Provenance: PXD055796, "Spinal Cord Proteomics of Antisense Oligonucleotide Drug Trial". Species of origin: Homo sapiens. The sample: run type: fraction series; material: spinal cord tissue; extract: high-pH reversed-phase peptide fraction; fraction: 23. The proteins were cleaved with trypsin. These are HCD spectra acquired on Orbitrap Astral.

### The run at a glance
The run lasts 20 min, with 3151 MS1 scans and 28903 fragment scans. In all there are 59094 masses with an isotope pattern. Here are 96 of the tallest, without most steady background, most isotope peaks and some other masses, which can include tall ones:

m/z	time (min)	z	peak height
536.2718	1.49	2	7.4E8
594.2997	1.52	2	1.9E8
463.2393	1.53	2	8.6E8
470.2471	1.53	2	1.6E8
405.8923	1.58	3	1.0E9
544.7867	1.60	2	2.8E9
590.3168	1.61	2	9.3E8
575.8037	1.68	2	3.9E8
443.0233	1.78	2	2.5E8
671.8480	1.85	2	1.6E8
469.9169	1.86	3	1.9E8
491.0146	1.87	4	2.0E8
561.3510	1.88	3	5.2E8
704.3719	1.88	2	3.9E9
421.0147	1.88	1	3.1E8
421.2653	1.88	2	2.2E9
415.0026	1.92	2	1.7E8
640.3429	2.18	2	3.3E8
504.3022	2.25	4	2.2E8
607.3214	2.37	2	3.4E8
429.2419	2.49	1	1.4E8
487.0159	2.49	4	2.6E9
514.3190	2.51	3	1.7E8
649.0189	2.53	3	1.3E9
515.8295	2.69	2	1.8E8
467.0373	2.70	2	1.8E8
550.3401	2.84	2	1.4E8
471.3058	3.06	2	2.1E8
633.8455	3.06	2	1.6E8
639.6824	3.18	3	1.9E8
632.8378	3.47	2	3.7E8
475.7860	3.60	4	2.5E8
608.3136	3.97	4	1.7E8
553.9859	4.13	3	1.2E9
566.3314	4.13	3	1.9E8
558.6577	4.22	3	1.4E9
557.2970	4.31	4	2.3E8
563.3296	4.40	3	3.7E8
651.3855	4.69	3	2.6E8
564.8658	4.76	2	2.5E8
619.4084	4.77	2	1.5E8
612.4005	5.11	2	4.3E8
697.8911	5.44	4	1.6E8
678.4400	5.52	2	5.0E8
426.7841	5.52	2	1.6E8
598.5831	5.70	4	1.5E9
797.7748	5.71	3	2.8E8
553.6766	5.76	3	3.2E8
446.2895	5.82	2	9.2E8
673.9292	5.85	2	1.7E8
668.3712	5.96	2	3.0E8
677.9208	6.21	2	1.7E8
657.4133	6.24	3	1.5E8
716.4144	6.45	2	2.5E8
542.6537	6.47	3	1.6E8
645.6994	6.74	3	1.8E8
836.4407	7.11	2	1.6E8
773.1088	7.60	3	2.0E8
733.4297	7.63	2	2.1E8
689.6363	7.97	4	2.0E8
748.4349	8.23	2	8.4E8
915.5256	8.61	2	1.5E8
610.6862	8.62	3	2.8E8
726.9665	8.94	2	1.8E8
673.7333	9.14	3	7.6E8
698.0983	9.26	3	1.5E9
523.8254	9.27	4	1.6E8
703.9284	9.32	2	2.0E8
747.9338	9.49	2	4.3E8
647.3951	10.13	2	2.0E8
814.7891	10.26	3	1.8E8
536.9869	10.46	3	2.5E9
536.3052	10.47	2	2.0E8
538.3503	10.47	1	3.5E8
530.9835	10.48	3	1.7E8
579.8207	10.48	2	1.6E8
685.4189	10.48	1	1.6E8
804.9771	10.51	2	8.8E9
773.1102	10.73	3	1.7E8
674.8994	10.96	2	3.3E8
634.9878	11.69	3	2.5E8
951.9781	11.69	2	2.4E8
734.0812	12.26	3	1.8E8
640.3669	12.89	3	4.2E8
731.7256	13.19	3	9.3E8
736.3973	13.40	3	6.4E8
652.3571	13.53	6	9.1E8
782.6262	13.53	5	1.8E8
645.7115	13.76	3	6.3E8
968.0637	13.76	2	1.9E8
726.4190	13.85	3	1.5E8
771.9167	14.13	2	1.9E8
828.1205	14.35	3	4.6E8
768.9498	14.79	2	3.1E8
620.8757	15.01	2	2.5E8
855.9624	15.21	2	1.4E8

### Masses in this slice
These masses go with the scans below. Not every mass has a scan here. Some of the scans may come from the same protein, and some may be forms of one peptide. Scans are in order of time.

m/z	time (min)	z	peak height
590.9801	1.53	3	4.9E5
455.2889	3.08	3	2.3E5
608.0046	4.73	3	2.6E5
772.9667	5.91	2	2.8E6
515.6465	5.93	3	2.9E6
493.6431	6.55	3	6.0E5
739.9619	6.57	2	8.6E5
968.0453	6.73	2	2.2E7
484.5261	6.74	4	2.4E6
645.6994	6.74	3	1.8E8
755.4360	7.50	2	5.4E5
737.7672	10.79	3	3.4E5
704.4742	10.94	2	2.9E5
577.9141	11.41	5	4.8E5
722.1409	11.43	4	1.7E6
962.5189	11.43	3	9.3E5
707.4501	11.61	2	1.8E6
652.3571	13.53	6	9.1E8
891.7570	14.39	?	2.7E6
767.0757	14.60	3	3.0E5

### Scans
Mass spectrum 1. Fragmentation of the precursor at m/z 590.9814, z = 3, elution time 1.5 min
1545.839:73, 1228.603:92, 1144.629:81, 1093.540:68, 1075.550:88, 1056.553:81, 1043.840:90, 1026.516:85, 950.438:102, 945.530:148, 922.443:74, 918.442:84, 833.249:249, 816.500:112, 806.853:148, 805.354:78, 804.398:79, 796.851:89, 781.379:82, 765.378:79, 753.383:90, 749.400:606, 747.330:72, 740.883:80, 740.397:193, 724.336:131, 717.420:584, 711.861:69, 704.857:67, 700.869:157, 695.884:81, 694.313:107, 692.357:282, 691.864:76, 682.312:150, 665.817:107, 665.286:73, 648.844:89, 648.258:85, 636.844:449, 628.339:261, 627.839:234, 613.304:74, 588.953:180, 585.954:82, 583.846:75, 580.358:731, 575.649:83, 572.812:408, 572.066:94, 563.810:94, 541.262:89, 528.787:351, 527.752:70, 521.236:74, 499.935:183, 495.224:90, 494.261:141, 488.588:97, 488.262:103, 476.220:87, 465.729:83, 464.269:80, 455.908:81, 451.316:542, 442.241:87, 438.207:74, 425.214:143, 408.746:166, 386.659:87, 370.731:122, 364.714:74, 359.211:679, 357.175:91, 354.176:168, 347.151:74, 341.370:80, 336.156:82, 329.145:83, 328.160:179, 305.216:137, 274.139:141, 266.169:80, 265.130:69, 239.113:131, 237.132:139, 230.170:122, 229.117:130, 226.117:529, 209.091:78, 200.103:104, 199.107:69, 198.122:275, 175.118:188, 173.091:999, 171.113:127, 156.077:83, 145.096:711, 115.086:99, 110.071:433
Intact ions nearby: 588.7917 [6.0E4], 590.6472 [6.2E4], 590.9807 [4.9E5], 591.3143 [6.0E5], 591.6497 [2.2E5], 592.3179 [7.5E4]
Fragment annotation: 110.071 -> imm H; 145.096 -> a2; 171.113 -> internal-TP-CO; 173.091 -> b2; 198.122 -> internal-PQ-CO; 199.107 -> internal-TP; 200.103 -> internal-QA; 226.117 -> internal-PQ; 229.117 -> internal-EV; 237.132 -> internal-VH; 274.139 -> b3; 328.160 -> internal-QQA; 329.145 -> internal-AQE; 354.176 -> internal-PQQ; 357.175 -> internal-QEV; 359.211 -> y3 2+; 408.746 -> y4 2+; 425.214 -> internal-PQQA; 451.316 -> y1; 464.269 -> y5-H2O 2+; 499.935 -> y10 3+; 528.787 -> y6-NH3 2+; 563.810 -> y7-H2O 2+; 572.812 -> y7 2+; 580.358 -> y2; 627.839 -> y8-H2O 2+; 628.339 -> y8-NH3 2+; 636.844 -> y8 2+; 682.312 -> internal-PQQAQE; 691.864 -> y9-H2O 2+; 692.357 -> y9-NH3 2+; 700.869 -> y9 2+; 717.420 -> y3; 740.397 -> y10-H2O 2+; 740.883 -> y10-NH3 2+; 749.400 -> y10 2+; 816.500 -> y4; 945.530 -> y5; 1056.553 -> y6-NH3; 1144.629 -> y7
Sequence: TATPQQAQEVHEK[+304.2071] [very strong, 99%]
From: Triosephosphate isomerase (TPI1, P60174)

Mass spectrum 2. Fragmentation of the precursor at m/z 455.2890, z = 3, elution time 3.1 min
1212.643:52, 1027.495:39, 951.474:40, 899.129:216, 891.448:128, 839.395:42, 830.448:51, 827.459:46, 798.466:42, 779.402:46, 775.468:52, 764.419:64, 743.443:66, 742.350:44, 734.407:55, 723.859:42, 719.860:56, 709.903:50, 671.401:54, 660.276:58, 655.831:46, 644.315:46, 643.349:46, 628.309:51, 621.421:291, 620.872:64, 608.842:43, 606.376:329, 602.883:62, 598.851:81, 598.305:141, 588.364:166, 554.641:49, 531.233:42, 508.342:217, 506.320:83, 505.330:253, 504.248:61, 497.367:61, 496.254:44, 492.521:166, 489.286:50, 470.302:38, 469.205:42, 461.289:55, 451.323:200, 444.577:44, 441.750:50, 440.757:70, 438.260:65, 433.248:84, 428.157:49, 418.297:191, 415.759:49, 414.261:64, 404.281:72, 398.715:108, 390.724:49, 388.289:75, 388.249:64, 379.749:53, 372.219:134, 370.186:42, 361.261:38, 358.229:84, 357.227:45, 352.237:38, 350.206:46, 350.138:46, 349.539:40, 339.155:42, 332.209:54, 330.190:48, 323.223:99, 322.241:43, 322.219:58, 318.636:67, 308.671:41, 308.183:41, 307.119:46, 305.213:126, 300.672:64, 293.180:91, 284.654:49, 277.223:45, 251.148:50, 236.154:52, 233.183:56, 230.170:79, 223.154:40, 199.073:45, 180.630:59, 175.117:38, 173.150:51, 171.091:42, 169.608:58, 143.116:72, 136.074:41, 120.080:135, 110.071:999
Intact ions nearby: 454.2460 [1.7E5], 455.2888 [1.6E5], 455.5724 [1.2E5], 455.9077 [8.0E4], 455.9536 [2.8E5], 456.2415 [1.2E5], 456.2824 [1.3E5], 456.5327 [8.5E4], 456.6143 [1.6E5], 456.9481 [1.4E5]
Fragment annotation: 110.071 -> imm H; 305.213 -> whole tag; 372.219 -> b4 2+; 379.749 -> y4 2+; 418.297 -> b1; 451.323 -> y1; 505.330 -> b2; 508.342 -> y2; 588.364 -> b3-H2O; 606.376 -> b3; 621.421 -> y3; 743.443 -> b4
Sequence: [+304.2071]-LSTHLGK[+304.2071] [very strong, 98%]
From: Transmembrane protein 65 (TMEM65, Q6PI78)

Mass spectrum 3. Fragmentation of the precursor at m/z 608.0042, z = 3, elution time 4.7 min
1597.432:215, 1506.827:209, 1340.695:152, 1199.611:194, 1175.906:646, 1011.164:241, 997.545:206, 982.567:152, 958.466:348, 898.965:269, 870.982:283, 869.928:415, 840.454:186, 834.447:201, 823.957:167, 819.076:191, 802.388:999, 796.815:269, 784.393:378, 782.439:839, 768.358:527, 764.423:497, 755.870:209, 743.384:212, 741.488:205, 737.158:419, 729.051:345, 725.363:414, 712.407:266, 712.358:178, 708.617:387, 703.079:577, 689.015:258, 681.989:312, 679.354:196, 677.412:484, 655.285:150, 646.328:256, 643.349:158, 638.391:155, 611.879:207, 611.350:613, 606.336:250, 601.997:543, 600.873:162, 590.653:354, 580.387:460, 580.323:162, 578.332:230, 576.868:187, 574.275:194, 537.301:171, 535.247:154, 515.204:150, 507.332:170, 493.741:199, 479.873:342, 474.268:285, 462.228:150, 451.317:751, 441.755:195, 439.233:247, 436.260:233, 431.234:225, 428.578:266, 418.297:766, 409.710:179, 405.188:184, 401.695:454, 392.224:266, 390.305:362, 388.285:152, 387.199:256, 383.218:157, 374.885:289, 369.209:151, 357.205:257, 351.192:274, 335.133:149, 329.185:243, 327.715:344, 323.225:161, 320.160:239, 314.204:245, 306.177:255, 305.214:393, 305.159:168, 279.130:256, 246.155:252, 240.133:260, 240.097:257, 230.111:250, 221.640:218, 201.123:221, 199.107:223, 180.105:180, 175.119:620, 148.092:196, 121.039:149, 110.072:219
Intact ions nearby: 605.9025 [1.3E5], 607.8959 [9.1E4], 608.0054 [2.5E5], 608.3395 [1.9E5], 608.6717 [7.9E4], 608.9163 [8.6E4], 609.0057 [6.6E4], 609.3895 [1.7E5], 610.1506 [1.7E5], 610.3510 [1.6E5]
Fragment annotation: 230.111 -> internal-TGA; 305.214 -> whole tag; 306.177 -> y2 2+; 329.185 -> internal-VTGA; 383.218 -> y4-H2O 2+; 390.305 -> a1; 392.224 -> y4 2+; 418.297 -> b1; 451.317 -> y1; 601.997 -> prec-H2O 3+; 611.350 -> y2; 638.391 -> b3; 712.407 -> y3; 764.423 -> b5-H2O; 782.439 -> b5; 840.454 -> y5; 982.567 -> b7
Sequence: [+304.2071]-IYGGSVTGATC[+57.0215]K[+304.2071] [very strong, 99%]
From: Triosephosphate isomerase (TPI1, P60174)

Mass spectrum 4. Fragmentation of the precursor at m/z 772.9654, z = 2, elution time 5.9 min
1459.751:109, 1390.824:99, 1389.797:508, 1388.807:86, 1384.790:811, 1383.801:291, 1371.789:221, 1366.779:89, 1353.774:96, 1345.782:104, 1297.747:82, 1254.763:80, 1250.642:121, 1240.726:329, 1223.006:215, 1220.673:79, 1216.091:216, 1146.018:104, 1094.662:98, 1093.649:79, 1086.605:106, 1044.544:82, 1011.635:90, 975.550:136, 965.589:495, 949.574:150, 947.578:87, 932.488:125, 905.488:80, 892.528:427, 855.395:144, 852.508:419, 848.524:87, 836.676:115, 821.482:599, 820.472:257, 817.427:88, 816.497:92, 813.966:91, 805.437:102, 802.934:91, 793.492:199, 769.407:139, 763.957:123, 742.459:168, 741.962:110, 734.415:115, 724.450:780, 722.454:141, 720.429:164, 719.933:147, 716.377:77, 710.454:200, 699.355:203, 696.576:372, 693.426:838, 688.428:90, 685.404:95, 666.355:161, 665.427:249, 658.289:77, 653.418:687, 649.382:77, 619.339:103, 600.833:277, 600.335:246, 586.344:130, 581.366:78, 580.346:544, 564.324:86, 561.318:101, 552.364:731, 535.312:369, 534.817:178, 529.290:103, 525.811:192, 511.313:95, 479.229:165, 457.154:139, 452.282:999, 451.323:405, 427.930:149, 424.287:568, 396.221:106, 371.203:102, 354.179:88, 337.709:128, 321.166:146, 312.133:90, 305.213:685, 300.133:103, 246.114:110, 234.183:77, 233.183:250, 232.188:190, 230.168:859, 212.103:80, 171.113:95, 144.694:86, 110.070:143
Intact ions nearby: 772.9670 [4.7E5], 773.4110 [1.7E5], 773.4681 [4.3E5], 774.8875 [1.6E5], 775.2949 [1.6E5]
Fragment annotation: 305.213 -> whole tag; 424.287 -> a1; 451.323 -> y1; 452.282 -> b1; 552.364 -> y2; 580.346 -> b2; 653.418 -> y3; 665.427 -> a3; 693.426 -> b3; 724.450 -> y4; 763.957 -> prec-H2O 2+; 793.492 -> a4; 821.482 -> b4; 852.508 -> y5; 892.528 -> b5; 947.578 -> y6-H2O; 965.589 -> y6; 975.550 -> b6-H2O; 1093.649 -> y7; 1094.662 -> y7 M+1
Sequence: [+304.2071]-FQLQATTK[+304.2071] [very strong, 99%]
From: Neural cell adhesion molecule L1 (L1CAM, P32004)

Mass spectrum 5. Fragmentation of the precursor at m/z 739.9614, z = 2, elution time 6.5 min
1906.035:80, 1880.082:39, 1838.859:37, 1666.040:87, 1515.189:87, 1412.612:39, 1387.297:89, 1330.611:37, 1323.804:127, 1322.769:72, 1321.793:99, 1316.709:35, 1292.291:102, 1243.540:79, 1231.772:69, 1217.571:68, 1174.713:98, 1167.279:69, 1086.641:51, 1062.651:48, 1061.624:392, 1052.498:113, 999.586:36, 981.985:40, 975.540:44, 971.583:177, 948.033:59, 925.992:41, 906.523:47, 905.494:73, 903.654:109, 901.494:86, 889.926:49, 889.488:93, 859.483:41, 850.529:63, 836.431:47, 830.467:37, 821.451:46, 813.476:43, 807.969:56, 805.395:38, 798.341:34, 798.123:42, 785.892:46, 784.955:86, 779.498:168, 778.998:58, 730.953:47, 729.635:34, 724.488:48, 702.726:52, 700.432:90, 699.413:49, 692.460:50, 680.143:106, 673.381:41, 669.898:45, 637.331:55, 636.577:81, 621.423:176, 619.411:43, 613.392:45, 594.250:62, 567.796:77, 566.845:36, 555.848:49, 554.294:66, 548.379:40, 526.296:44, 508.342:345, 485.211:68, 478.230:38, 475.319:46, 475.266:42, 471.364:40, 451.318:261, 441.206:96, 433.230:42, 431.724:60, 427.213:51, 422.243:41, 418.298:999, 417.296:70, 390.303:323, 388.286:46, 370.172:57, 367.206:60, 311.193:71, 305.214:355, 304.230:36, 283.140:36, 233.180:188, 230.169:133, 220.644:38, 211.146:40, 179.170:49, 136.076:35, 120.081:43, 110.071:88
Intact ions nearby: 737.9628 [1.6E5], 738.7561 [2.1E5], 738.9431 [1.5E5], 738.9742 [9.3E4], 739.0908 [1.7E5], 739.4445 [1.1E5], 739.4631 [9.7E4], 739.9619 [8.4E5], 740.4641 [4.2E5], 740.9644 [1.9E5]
Fragment annotation: 283.140 -> internal-PNA; 305.214 -> whole tag; 370.172 -> internal-PNAS; 390.303 -> a1; 418.298 -> b1; 441.206 -> internal-PNASA; 451.318 -> y1; 508.342 -> y2; 554.294 -> internal-PNASAL; 621.423 -> y3; 692.460 -> y4; 700.432 -> b4; 730.953 -> prec-H2O 2+; 779.498 -> y5; 850.529 -> y6; 971.583 -> b7; 1061.624 -> y8
Sequence: [+304.2071]-LPNASALGK[+304.2071] [very strong, 99%]
From: Fucose-1-phosphate guanylyltransferase (FPGT, O14772)

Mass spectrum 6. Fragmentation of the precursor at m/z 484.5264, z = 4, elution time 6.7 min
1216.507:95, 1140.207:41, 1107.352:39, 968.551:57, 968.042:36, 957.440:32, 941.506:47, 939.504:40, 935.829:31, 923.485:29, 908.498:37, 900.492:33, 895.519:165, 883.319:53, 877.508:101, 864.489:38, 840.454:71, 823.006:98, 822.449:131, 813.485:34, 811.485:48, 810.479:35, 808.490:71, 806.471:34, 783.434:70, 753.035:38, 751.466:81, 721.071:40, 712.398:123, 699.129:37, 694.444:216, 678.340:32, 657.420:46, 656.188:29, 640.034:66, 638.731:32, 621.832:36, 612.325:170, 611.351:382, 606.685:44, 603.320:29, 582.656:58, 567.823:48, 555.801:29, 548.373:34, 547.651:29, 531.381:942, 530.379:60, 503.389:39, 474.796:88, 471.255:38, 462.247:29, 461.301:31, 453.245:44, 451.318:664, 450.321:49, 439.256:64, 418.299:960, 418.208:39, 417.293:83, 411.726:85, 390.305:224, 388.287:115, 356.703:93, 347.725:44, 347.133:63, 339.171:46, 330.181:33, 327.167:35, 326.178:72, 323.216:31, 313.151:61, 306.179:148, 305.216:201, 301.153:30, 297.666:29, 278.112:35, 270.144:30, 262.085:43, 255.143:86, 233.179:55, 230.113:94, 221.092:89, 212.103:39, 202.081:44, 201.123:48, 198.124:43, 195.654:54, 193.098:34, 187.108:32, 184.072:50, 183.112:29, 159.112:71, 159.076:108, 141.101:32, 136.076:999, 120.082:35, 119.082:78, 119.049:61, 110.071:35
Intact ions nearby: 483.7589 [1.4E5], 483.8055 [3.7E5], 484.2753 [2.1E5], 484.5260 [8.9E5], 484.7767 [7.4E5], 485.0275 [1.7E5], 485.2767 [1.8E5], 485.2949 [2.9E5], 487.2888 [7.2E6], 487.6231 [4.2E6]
Compared with scan 3, the neutral mass is about 113.09 Da heavier. Shared peaks include that scan's b1, y1, y2, y2 2+, y3 and y5. Shifted by that mass: that scan's b3 to 751.466 (b4 here), b5 to 895.519 (b6 here).
Fragment annotation: 136.076 -> imm Y; 159.076 -> internal-TG; 159.112 -> internal-SV-CO; 183.112 -> internal-VT-H2O; 184.072 -> internal-GGS-H2O; 187.108 -> internal-SV; 193.098 -> internal-YG-CO; 201.123 -> internal-VT; 202.081 -> internal-GGS; 212.103 -> internal-TGA-H2O; 221.092 -> internal-YG; 230.113 -> internal-TGA; 262.085 -> internal-TC[+57.0215]; 278.112 -> internal-YGG; 297.666 -> y2-NH3 2+; 305.216 -> whole tag; 306.179 -> y2 2+; 356.703 -> y3 2+; 390.305 -> a1; 411.726 -> y5-H2O 2+; 418.299 -> b1; 451.318 -> y1; 462.247 -> y6-H2O 2+; 471.255 -> y6 2+; 503.389 -> a2; 531.381 -> b2; 611.351 -> y2; 612.325 -> y10-H2O 2+; 694.444 -> b3; 712.398 -> y3; 751.466 -> b4; 783.434 -> y4; 808.490 -> b5; 822.449 -> y5-H2O; 840.454 -> y5; 877.508 -> b6-H2O; 895.519 -> b6; 923.485 -> y6-H2O; 941.506 -> y6; 968.042 -> prec 2+; 968.551 -> prec 2+ M+1
Sequence: [+304.2071]-IIYGGSVTGATC[+57.0215]K[+304.2071] [very strong, 99%]
From: Triosephosphate isomerase (TPI1, P60174)

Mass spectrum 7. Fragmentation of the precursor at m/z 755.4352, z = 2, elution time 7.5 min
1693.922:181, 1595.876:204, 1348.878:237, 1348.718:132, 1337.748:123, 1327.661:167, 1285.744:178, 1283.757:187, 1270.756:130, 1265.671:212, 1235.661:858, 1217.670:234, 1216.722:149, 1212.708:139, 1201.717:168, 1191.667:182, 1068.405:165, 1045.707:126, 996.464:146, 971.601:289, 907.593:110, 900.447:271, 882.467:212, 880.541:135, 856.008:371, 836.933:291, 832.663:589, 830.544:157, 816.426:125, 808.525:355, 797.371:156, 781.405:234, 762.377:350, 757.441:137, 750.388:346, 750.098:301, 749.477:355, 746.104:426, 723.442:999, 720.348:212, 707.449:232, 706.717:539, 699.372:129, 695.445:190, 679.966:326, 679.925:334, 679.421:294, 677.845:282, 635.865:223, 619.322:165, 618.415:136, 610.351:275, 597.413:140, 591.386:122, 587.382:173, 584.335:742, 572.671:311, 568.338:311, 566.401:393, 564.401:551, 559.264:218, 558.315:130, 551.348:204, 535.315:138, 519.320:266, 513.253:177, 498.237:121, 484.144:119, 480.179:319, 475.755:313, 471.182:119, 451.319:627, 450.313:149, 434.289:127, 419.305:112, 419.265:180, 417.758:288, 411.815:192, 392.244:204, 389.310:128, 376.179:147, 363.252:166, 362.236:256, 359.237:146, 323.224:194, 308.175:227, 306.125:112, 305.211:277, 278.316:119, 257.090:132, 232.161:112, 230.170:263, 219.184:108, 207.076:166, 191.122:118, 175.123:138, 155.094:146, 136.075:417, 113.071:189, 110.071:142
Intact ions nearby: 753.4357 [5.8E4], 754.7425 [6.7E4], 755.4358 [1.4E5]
Fragment annotation: 136.075 -> imm Y; 305.211 -> whole tag; 392.244 -> b1; 434.289 -> y1-NH3; 451.319 -> y1; 564.401 -> y2; 695.445 -> y3; 808.525 -> y4; 882.467 -> b5-CH4SO; 971.601 -> y5
Sequence: [+304.2071]-SM[+15.9949]YLMIK[+304.2071] [strong, 90%]
From: Dehydrogenase/reductase SDR family member 6 (BDH2, Q9BUT1)

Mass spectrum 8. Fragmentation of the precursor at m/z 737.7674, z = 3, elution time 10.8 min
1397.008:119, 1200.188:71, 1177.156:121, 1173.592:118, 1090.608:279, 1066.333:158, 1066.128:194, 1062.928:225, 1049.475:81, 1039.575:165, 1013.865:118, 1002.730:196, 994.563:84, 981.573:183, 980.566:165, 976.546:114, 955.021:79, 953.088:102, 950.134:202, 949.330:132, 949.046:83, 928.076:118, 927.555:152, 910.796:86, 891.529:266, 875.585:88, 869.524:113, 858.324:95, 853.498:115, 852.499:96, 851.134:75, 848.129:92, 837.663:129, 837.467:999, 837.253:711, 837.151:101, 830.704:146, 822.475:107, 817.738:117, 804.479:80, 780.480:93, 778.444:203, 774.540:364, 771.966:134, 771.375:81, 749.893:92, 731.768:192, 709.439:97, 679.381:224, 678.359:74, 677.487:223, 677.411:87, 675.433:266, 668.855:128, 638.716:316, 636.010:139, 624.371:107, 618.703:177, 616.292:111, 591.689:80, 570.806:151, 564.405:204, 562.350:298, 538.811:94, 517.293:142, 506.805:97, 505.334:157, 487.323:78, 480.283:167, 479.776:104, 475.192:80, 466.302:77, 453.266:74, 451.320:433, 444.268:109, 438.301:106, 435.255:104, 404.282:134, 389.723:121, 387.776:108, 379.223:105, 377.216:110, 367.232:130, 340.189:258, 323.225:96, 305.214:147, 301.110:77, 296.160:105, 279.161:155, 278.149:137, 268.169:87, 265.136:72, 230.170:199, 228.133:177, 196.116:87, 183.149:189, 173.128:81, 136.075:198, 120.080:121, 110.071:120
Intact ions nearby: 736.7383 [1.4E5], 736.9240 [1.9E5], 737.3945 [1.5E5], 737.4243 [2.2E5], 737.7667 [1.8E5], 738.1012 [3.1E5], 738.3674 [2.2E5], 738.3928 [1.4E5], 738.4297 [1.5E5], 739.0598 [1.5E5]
Fragment annotation: 305.214 -> whole tag; 387.776 -> y4 2+; 438.301 -> y5 2+; 451.320 -> y1; 487.323 -> b2-H2O; 505.334 -> b2; 562.350 -> b3; 564.405 -> y2; 675.433 -> b4; 677.487 -> y3; 731.768 -> prec-H2O 3+; 774.540 -> y4; 804.479 -> b5; 875.585 -> y5; 976.546 -> b7; 1090.608 -> b9
Sequence: [+304.2071]-SLGIETAGGVM[+15.9949]TPLIK[+304.2071] [very strong, 99%]
From: Heat shock-related 70 kDa protein 2 (HSPA2, P54652)

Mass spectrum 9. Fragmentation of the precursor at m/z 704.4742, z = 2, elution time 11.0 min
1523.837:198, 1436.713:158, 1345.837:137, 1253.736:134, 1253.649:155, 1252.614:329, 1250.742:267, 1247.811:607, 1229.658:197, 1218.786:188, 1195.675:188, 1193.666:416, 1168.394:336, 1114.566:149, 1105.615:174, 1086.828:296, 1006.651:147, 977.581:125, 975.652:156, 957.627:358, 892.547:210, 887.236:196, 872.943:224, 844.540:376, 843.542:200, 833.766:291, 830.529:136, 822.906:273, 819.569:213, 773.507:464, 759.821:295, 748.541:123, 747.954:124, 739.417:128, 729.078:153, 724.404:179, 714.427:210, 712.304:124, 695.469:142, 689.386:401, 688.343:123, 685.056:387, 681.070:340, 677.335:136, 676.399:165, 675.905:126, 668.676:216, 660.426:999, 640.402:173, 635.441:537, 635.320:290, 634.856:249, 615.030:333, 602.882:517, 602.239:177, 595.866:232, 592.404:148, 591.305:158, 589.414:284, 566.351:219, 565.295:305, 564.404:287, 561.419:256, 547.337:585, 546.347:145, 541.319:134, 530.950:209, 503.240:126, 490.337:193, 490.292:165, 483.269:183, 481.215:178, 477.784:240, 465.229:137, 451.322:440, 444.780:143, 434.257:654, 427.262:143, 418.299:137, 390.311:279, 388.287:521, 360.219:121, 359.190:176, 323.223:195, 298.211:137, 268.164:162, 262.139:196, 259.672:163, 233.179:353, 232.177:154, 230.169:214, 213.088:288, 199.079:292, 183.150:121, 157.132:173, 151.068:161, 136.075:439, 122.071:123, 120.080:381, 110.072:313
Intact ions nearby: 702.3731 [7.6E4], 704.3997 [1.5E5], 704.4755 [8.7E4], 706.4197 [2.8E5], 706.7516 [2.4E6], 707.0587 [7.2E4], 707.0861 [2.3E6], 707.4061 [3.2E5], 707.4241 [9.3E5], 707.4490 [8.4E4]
Fragment annotation: 434.257 -> b1; 451.322 -> y1; 547.337 -> b2; 564.404 -> y2; 635.441 -> y3; 660.426 -> b3; 695.469 -> prec-H2O 2+; 773.507 -> b4; 844.540 -> b5; 957.627 -> b6
Sequence: [+304.2071]-ELILAIK[+304.2071] [weak, 45%]; or [+304.2071]-ELLLALK[+304.2071] [weak, 45%]
From: Zinc finger protein Rlf (RLF, Q13129) (or a close relative)

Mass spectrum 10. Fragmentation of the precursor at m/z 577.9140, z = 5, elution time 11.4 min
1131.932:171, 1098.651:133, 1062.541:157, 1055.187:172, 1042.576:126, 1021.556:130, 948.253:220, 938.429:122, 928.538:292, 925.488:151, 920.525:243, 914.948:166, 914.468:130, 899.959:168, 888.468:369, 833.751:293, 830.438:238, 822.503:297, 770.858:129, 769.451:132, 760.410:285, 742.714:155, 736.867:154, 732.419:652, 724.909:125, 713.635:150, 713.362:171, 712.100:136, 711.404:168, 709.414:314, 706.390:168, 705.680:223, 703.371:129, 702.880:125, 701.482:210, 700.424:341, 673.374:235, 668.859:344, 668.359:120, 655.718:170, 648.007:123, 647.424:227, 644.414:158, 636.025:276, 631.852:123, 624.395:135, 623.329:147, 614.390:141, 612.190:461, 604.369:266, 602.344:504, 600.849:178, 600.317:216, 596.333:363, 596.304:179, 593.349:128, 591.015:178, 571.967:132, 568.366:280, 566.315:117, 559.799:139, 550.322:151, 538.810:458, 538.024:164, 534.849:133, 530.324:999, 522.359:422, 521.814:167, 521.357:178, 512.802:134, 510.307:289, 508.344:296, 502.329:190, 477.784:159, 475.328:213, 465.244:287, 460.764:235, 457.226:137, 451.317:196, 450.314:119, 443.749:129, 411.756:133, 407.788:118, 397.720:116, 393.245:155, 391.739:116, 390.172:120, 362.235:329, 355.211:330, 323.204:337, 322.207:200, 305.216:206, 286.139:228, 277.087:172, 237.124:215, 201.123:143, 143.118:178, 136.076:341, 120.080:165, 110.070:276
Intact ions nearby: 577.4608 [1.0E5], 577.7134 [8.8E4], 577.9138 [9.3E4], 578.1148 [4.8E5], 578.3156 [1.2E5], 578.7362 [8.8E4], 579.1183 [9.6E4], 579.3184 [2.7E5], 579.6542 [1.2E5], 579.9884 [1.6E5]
Fragment annotation: 110.070 -> imm H; 120.080 -> imm F; 136.076 -> imm Y; 286.139 -> internal-GID; 323.204 -> y3 2+; 362.235 -> b1; 451.317 -> y1; 460.764 -> y5 2+; 502.329 -> a3; 508.344 -> y2; 510.307 -> y6 2+; 530.324 -> b3; 538.810 -> y7 2+; 668.359 -> y9 2+; 700.424 -> b5; 702.880 -> y10-H2O 2+; 703.371 -> y10-NH3 2+; 920.525 -> y5; 928.538 -> b7; 1098.651 -> b9
Sequence: [+304.2071]-GPAIGIDLGTTYSC[+57.0215]VGVFQHGK[+304.2071] [very strong, 99%]
From: Heat shock-related 70 kDa protein 2 (HSPA2, P54652)

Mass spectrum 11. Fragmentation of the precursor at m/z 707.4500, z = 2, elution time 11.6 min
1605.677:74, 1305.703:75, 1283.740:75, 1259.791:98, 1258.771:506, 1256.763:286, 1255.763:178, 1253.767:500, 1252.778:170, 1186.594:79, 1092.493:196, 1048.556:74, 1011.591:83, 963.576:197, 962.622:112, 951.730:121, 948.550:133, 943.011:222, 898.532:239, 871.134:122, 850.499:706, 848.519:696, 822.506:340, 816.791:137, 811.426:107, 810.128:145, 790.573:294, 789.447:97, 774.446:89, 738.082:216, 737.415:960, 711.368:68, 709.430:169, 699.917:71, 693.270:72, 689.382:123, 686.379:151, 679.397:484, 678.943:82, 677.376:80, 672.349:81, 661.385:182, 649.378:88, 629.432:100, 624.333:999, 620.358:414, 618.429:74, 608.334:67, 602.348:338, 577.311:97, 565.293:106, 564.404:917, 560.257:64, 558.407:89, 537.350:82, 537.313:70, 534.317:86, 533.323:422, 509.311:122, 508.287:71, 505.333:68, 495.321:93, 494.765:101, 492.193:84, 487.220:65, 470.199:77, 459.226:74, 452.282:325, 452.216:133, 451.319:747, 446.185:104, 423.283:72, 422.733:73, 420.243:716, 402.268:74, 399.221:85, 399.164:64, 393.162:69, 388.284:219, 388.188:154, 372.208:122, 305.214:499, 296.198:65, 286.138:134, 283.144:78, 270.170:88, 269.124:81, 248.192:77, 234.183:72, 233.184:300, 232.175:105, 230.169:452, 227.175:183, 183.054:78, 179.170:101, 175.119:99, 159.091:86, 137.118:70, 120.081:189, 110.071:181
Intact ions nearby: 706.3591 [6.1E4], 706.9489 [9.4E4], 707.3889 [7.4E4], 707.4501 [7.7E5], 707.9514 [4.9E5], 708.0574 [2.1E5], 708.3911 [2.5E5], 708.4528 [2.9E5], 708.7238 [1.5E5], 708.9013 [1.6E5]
Fragment annotation: 120.081 -> imm F; 286.138 -> internal-GDL; 305.214 -> whole tag; 399.221 -> internal-GDLI; 451.319 -> y1; 452.282 -> b1; 564.404 -> y2; 624.333 -> b3; 737.415 -> b4; 790.573 -> y4; 822.506 -> a5; 850.499 -> b5; 962.622 -> y6; 963.576 -> b6
Sequence: [+304.2071]-FGDLILK[+304.2071] [strong, 90%]; or [+304.2071]-FGDLLLK[+304.2071] [very weak, 10%]
From: Pre-mRNA-processing-splicing factor 8 (PRPF8, Q6P2Q9) (or a close relative)

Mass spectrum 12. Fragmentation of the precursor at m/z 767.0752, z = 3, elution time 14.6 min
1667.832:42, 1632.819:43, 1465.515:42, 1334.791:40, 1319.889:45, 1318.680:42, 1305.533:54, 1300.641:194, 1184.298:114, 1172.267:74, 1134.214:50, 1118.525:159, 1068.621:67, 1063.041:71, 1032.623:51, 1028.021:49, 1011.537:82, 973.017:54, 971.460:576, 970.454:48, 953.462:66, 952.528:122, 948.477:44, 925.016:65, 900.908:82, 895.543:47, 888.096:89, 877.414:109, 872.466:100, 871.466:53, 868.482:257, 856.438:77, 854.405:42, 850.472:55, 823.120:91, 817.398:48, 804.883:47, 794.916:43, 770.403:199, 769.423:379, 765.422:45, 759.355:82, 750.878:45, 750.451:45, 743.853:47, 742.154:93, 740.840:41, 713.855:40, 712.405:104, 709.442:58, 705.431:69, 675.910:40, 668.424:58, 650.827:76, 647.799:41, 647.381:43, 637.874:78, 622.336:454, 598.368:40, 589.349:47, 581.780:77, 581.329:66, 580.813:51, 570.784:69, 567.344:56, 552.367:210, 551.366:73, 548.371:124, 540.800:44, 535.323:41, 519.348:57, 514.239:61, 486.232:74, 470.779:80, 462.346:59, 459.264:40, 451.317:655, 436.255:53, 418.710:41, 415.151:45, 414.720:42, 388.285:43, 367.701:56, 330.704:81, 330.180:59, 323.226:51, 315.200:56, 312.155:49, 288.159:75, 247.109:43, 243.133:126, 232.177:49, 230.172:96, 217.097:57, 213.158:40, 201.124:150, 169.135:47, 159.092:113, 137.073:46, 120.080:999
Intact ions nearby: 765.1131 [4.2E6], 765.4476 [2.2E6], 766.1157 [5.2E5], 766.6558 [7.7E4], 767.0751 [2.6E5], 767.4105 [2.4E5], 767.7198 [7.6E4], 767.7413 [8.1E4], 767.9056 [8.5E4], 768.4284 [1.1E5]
Fragment annotation: 120.080 -> imm F; 201.124 -> internal-LS; 213.158 -> internal-IV; 451.317 -> y1; 552.367 -> y2; 622.336 -> b3; 712.405 -> y3; 769.423 -> y4; 850.472 -> y5-H2O; 856.438 -> b5; 868.482 -> y5; 953.462 -> b6-H2O; 971.460 -> b6; 1068.621 -> y7; 1118.525 -> b7; 1300.641 -> b9-H2O
Sequence: [+304.2071]-TTDFSDFLSIVGC[+57.0215]TK[+304.2071] [very strong, 99%]
From: Cysteine and histidine-rich domain-containing protein 1 (CHORDC1, Q9UHD1)

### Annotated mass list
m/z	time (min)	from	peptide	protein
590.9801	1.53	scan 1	TATPQQAQEVHEK[+304.2071]	TPI1
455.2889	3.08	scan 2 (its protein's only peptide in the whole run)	[+304.2071]-LSTHLGK[+304.2071]	TMEM65 (rests on one peptide)
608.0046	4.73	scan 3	[+304.2071]-IYGGSVTGATC[+57.0215]K[+304.2071]	TPI1
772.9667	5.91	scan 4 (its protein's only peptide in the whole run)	[+304.2071]-FQLQATTK[+304.2071]	L1CAM (rests on one peptide)
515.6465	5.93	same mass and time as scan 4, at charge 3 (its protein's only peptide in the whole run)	[+304.2071]-FQLQATTK[+304.2071]	L1CAM (rests on one peptide)
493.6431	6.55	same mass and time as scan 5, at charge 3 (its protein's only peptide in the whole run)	[+304.2071]-LPNASALGK[+304.2071]	FPGT (rests on one peptide)
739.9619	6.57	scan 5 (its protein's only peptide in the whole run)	[+304.2071]-LPNASALGK[+304.2071]	FPGT (rests on one peptide)
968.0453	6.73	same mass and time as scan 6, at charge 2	[+304.2071]-IIYGGSVTGATC[+57.0215]K[+304.2071]	TPI1
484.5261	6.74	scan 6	[+304.2071]-IIYGGSVTGATC[+57.0215]K[+304.2071]	TPI1
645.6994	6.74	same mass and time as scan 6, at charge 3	[+304.2071]-IIYGGSVTGATC[+57.0215]K[+304.2071]	TPI1
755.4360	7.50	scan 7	[+304.2071]-SM[+15.9949]YLMIK[+304.2071]	BDH2
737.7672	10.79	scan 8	[+304.2071]-SLGIETAGGVM[+15.9949]TPLIK[+304.2071]	HSPA2
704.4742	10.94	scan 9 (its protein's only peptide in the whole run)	[+304.2071]-ELILAIK[+304.2071] (I or L uncertain)	RLF (or a close relative) (rests on one peptide)
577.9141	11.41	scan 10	[+304.2071]-GPAIGIDLGTTYSC[+57.0215]VGVFQHGK[+304.2071]	HSPA2
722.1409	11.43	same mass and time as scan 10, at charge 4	[+304.2071]-GPAIGIDLGTTYSC[+57.0215]VGVFQHGK[+304.2071]	HSPA2
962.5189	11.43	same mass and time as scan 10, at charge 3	[+304.2071]-GPAIGIDLGTTYSC[+57.0215]VGVFQHGK[+304.2071]	HSPA2
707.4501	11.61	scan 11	[+304.2071]-FGDLILK[+304.2071]	PRPF8 (or a close relative)
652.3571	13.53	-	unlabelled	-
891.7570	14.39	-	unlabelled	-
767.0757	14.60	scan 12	[+304.2071]-TTDFSDFLSIVGC[+57.0215]TK[+304.2071]	CHORDC1

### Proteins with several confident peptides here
- Scans 1, 3 and 6: 3 peptides of Triosephosphate isomerase (TPI1, P60174). These scans cover residues 176-188 and 207-219 of its 249 residues.
- Scans 8 and 10: 2 peptides of Heat shock-related 70 kDa protein 2 (HSPA2, P54652). These scans cover residues 5-26 and 403-418 of its 639 residues.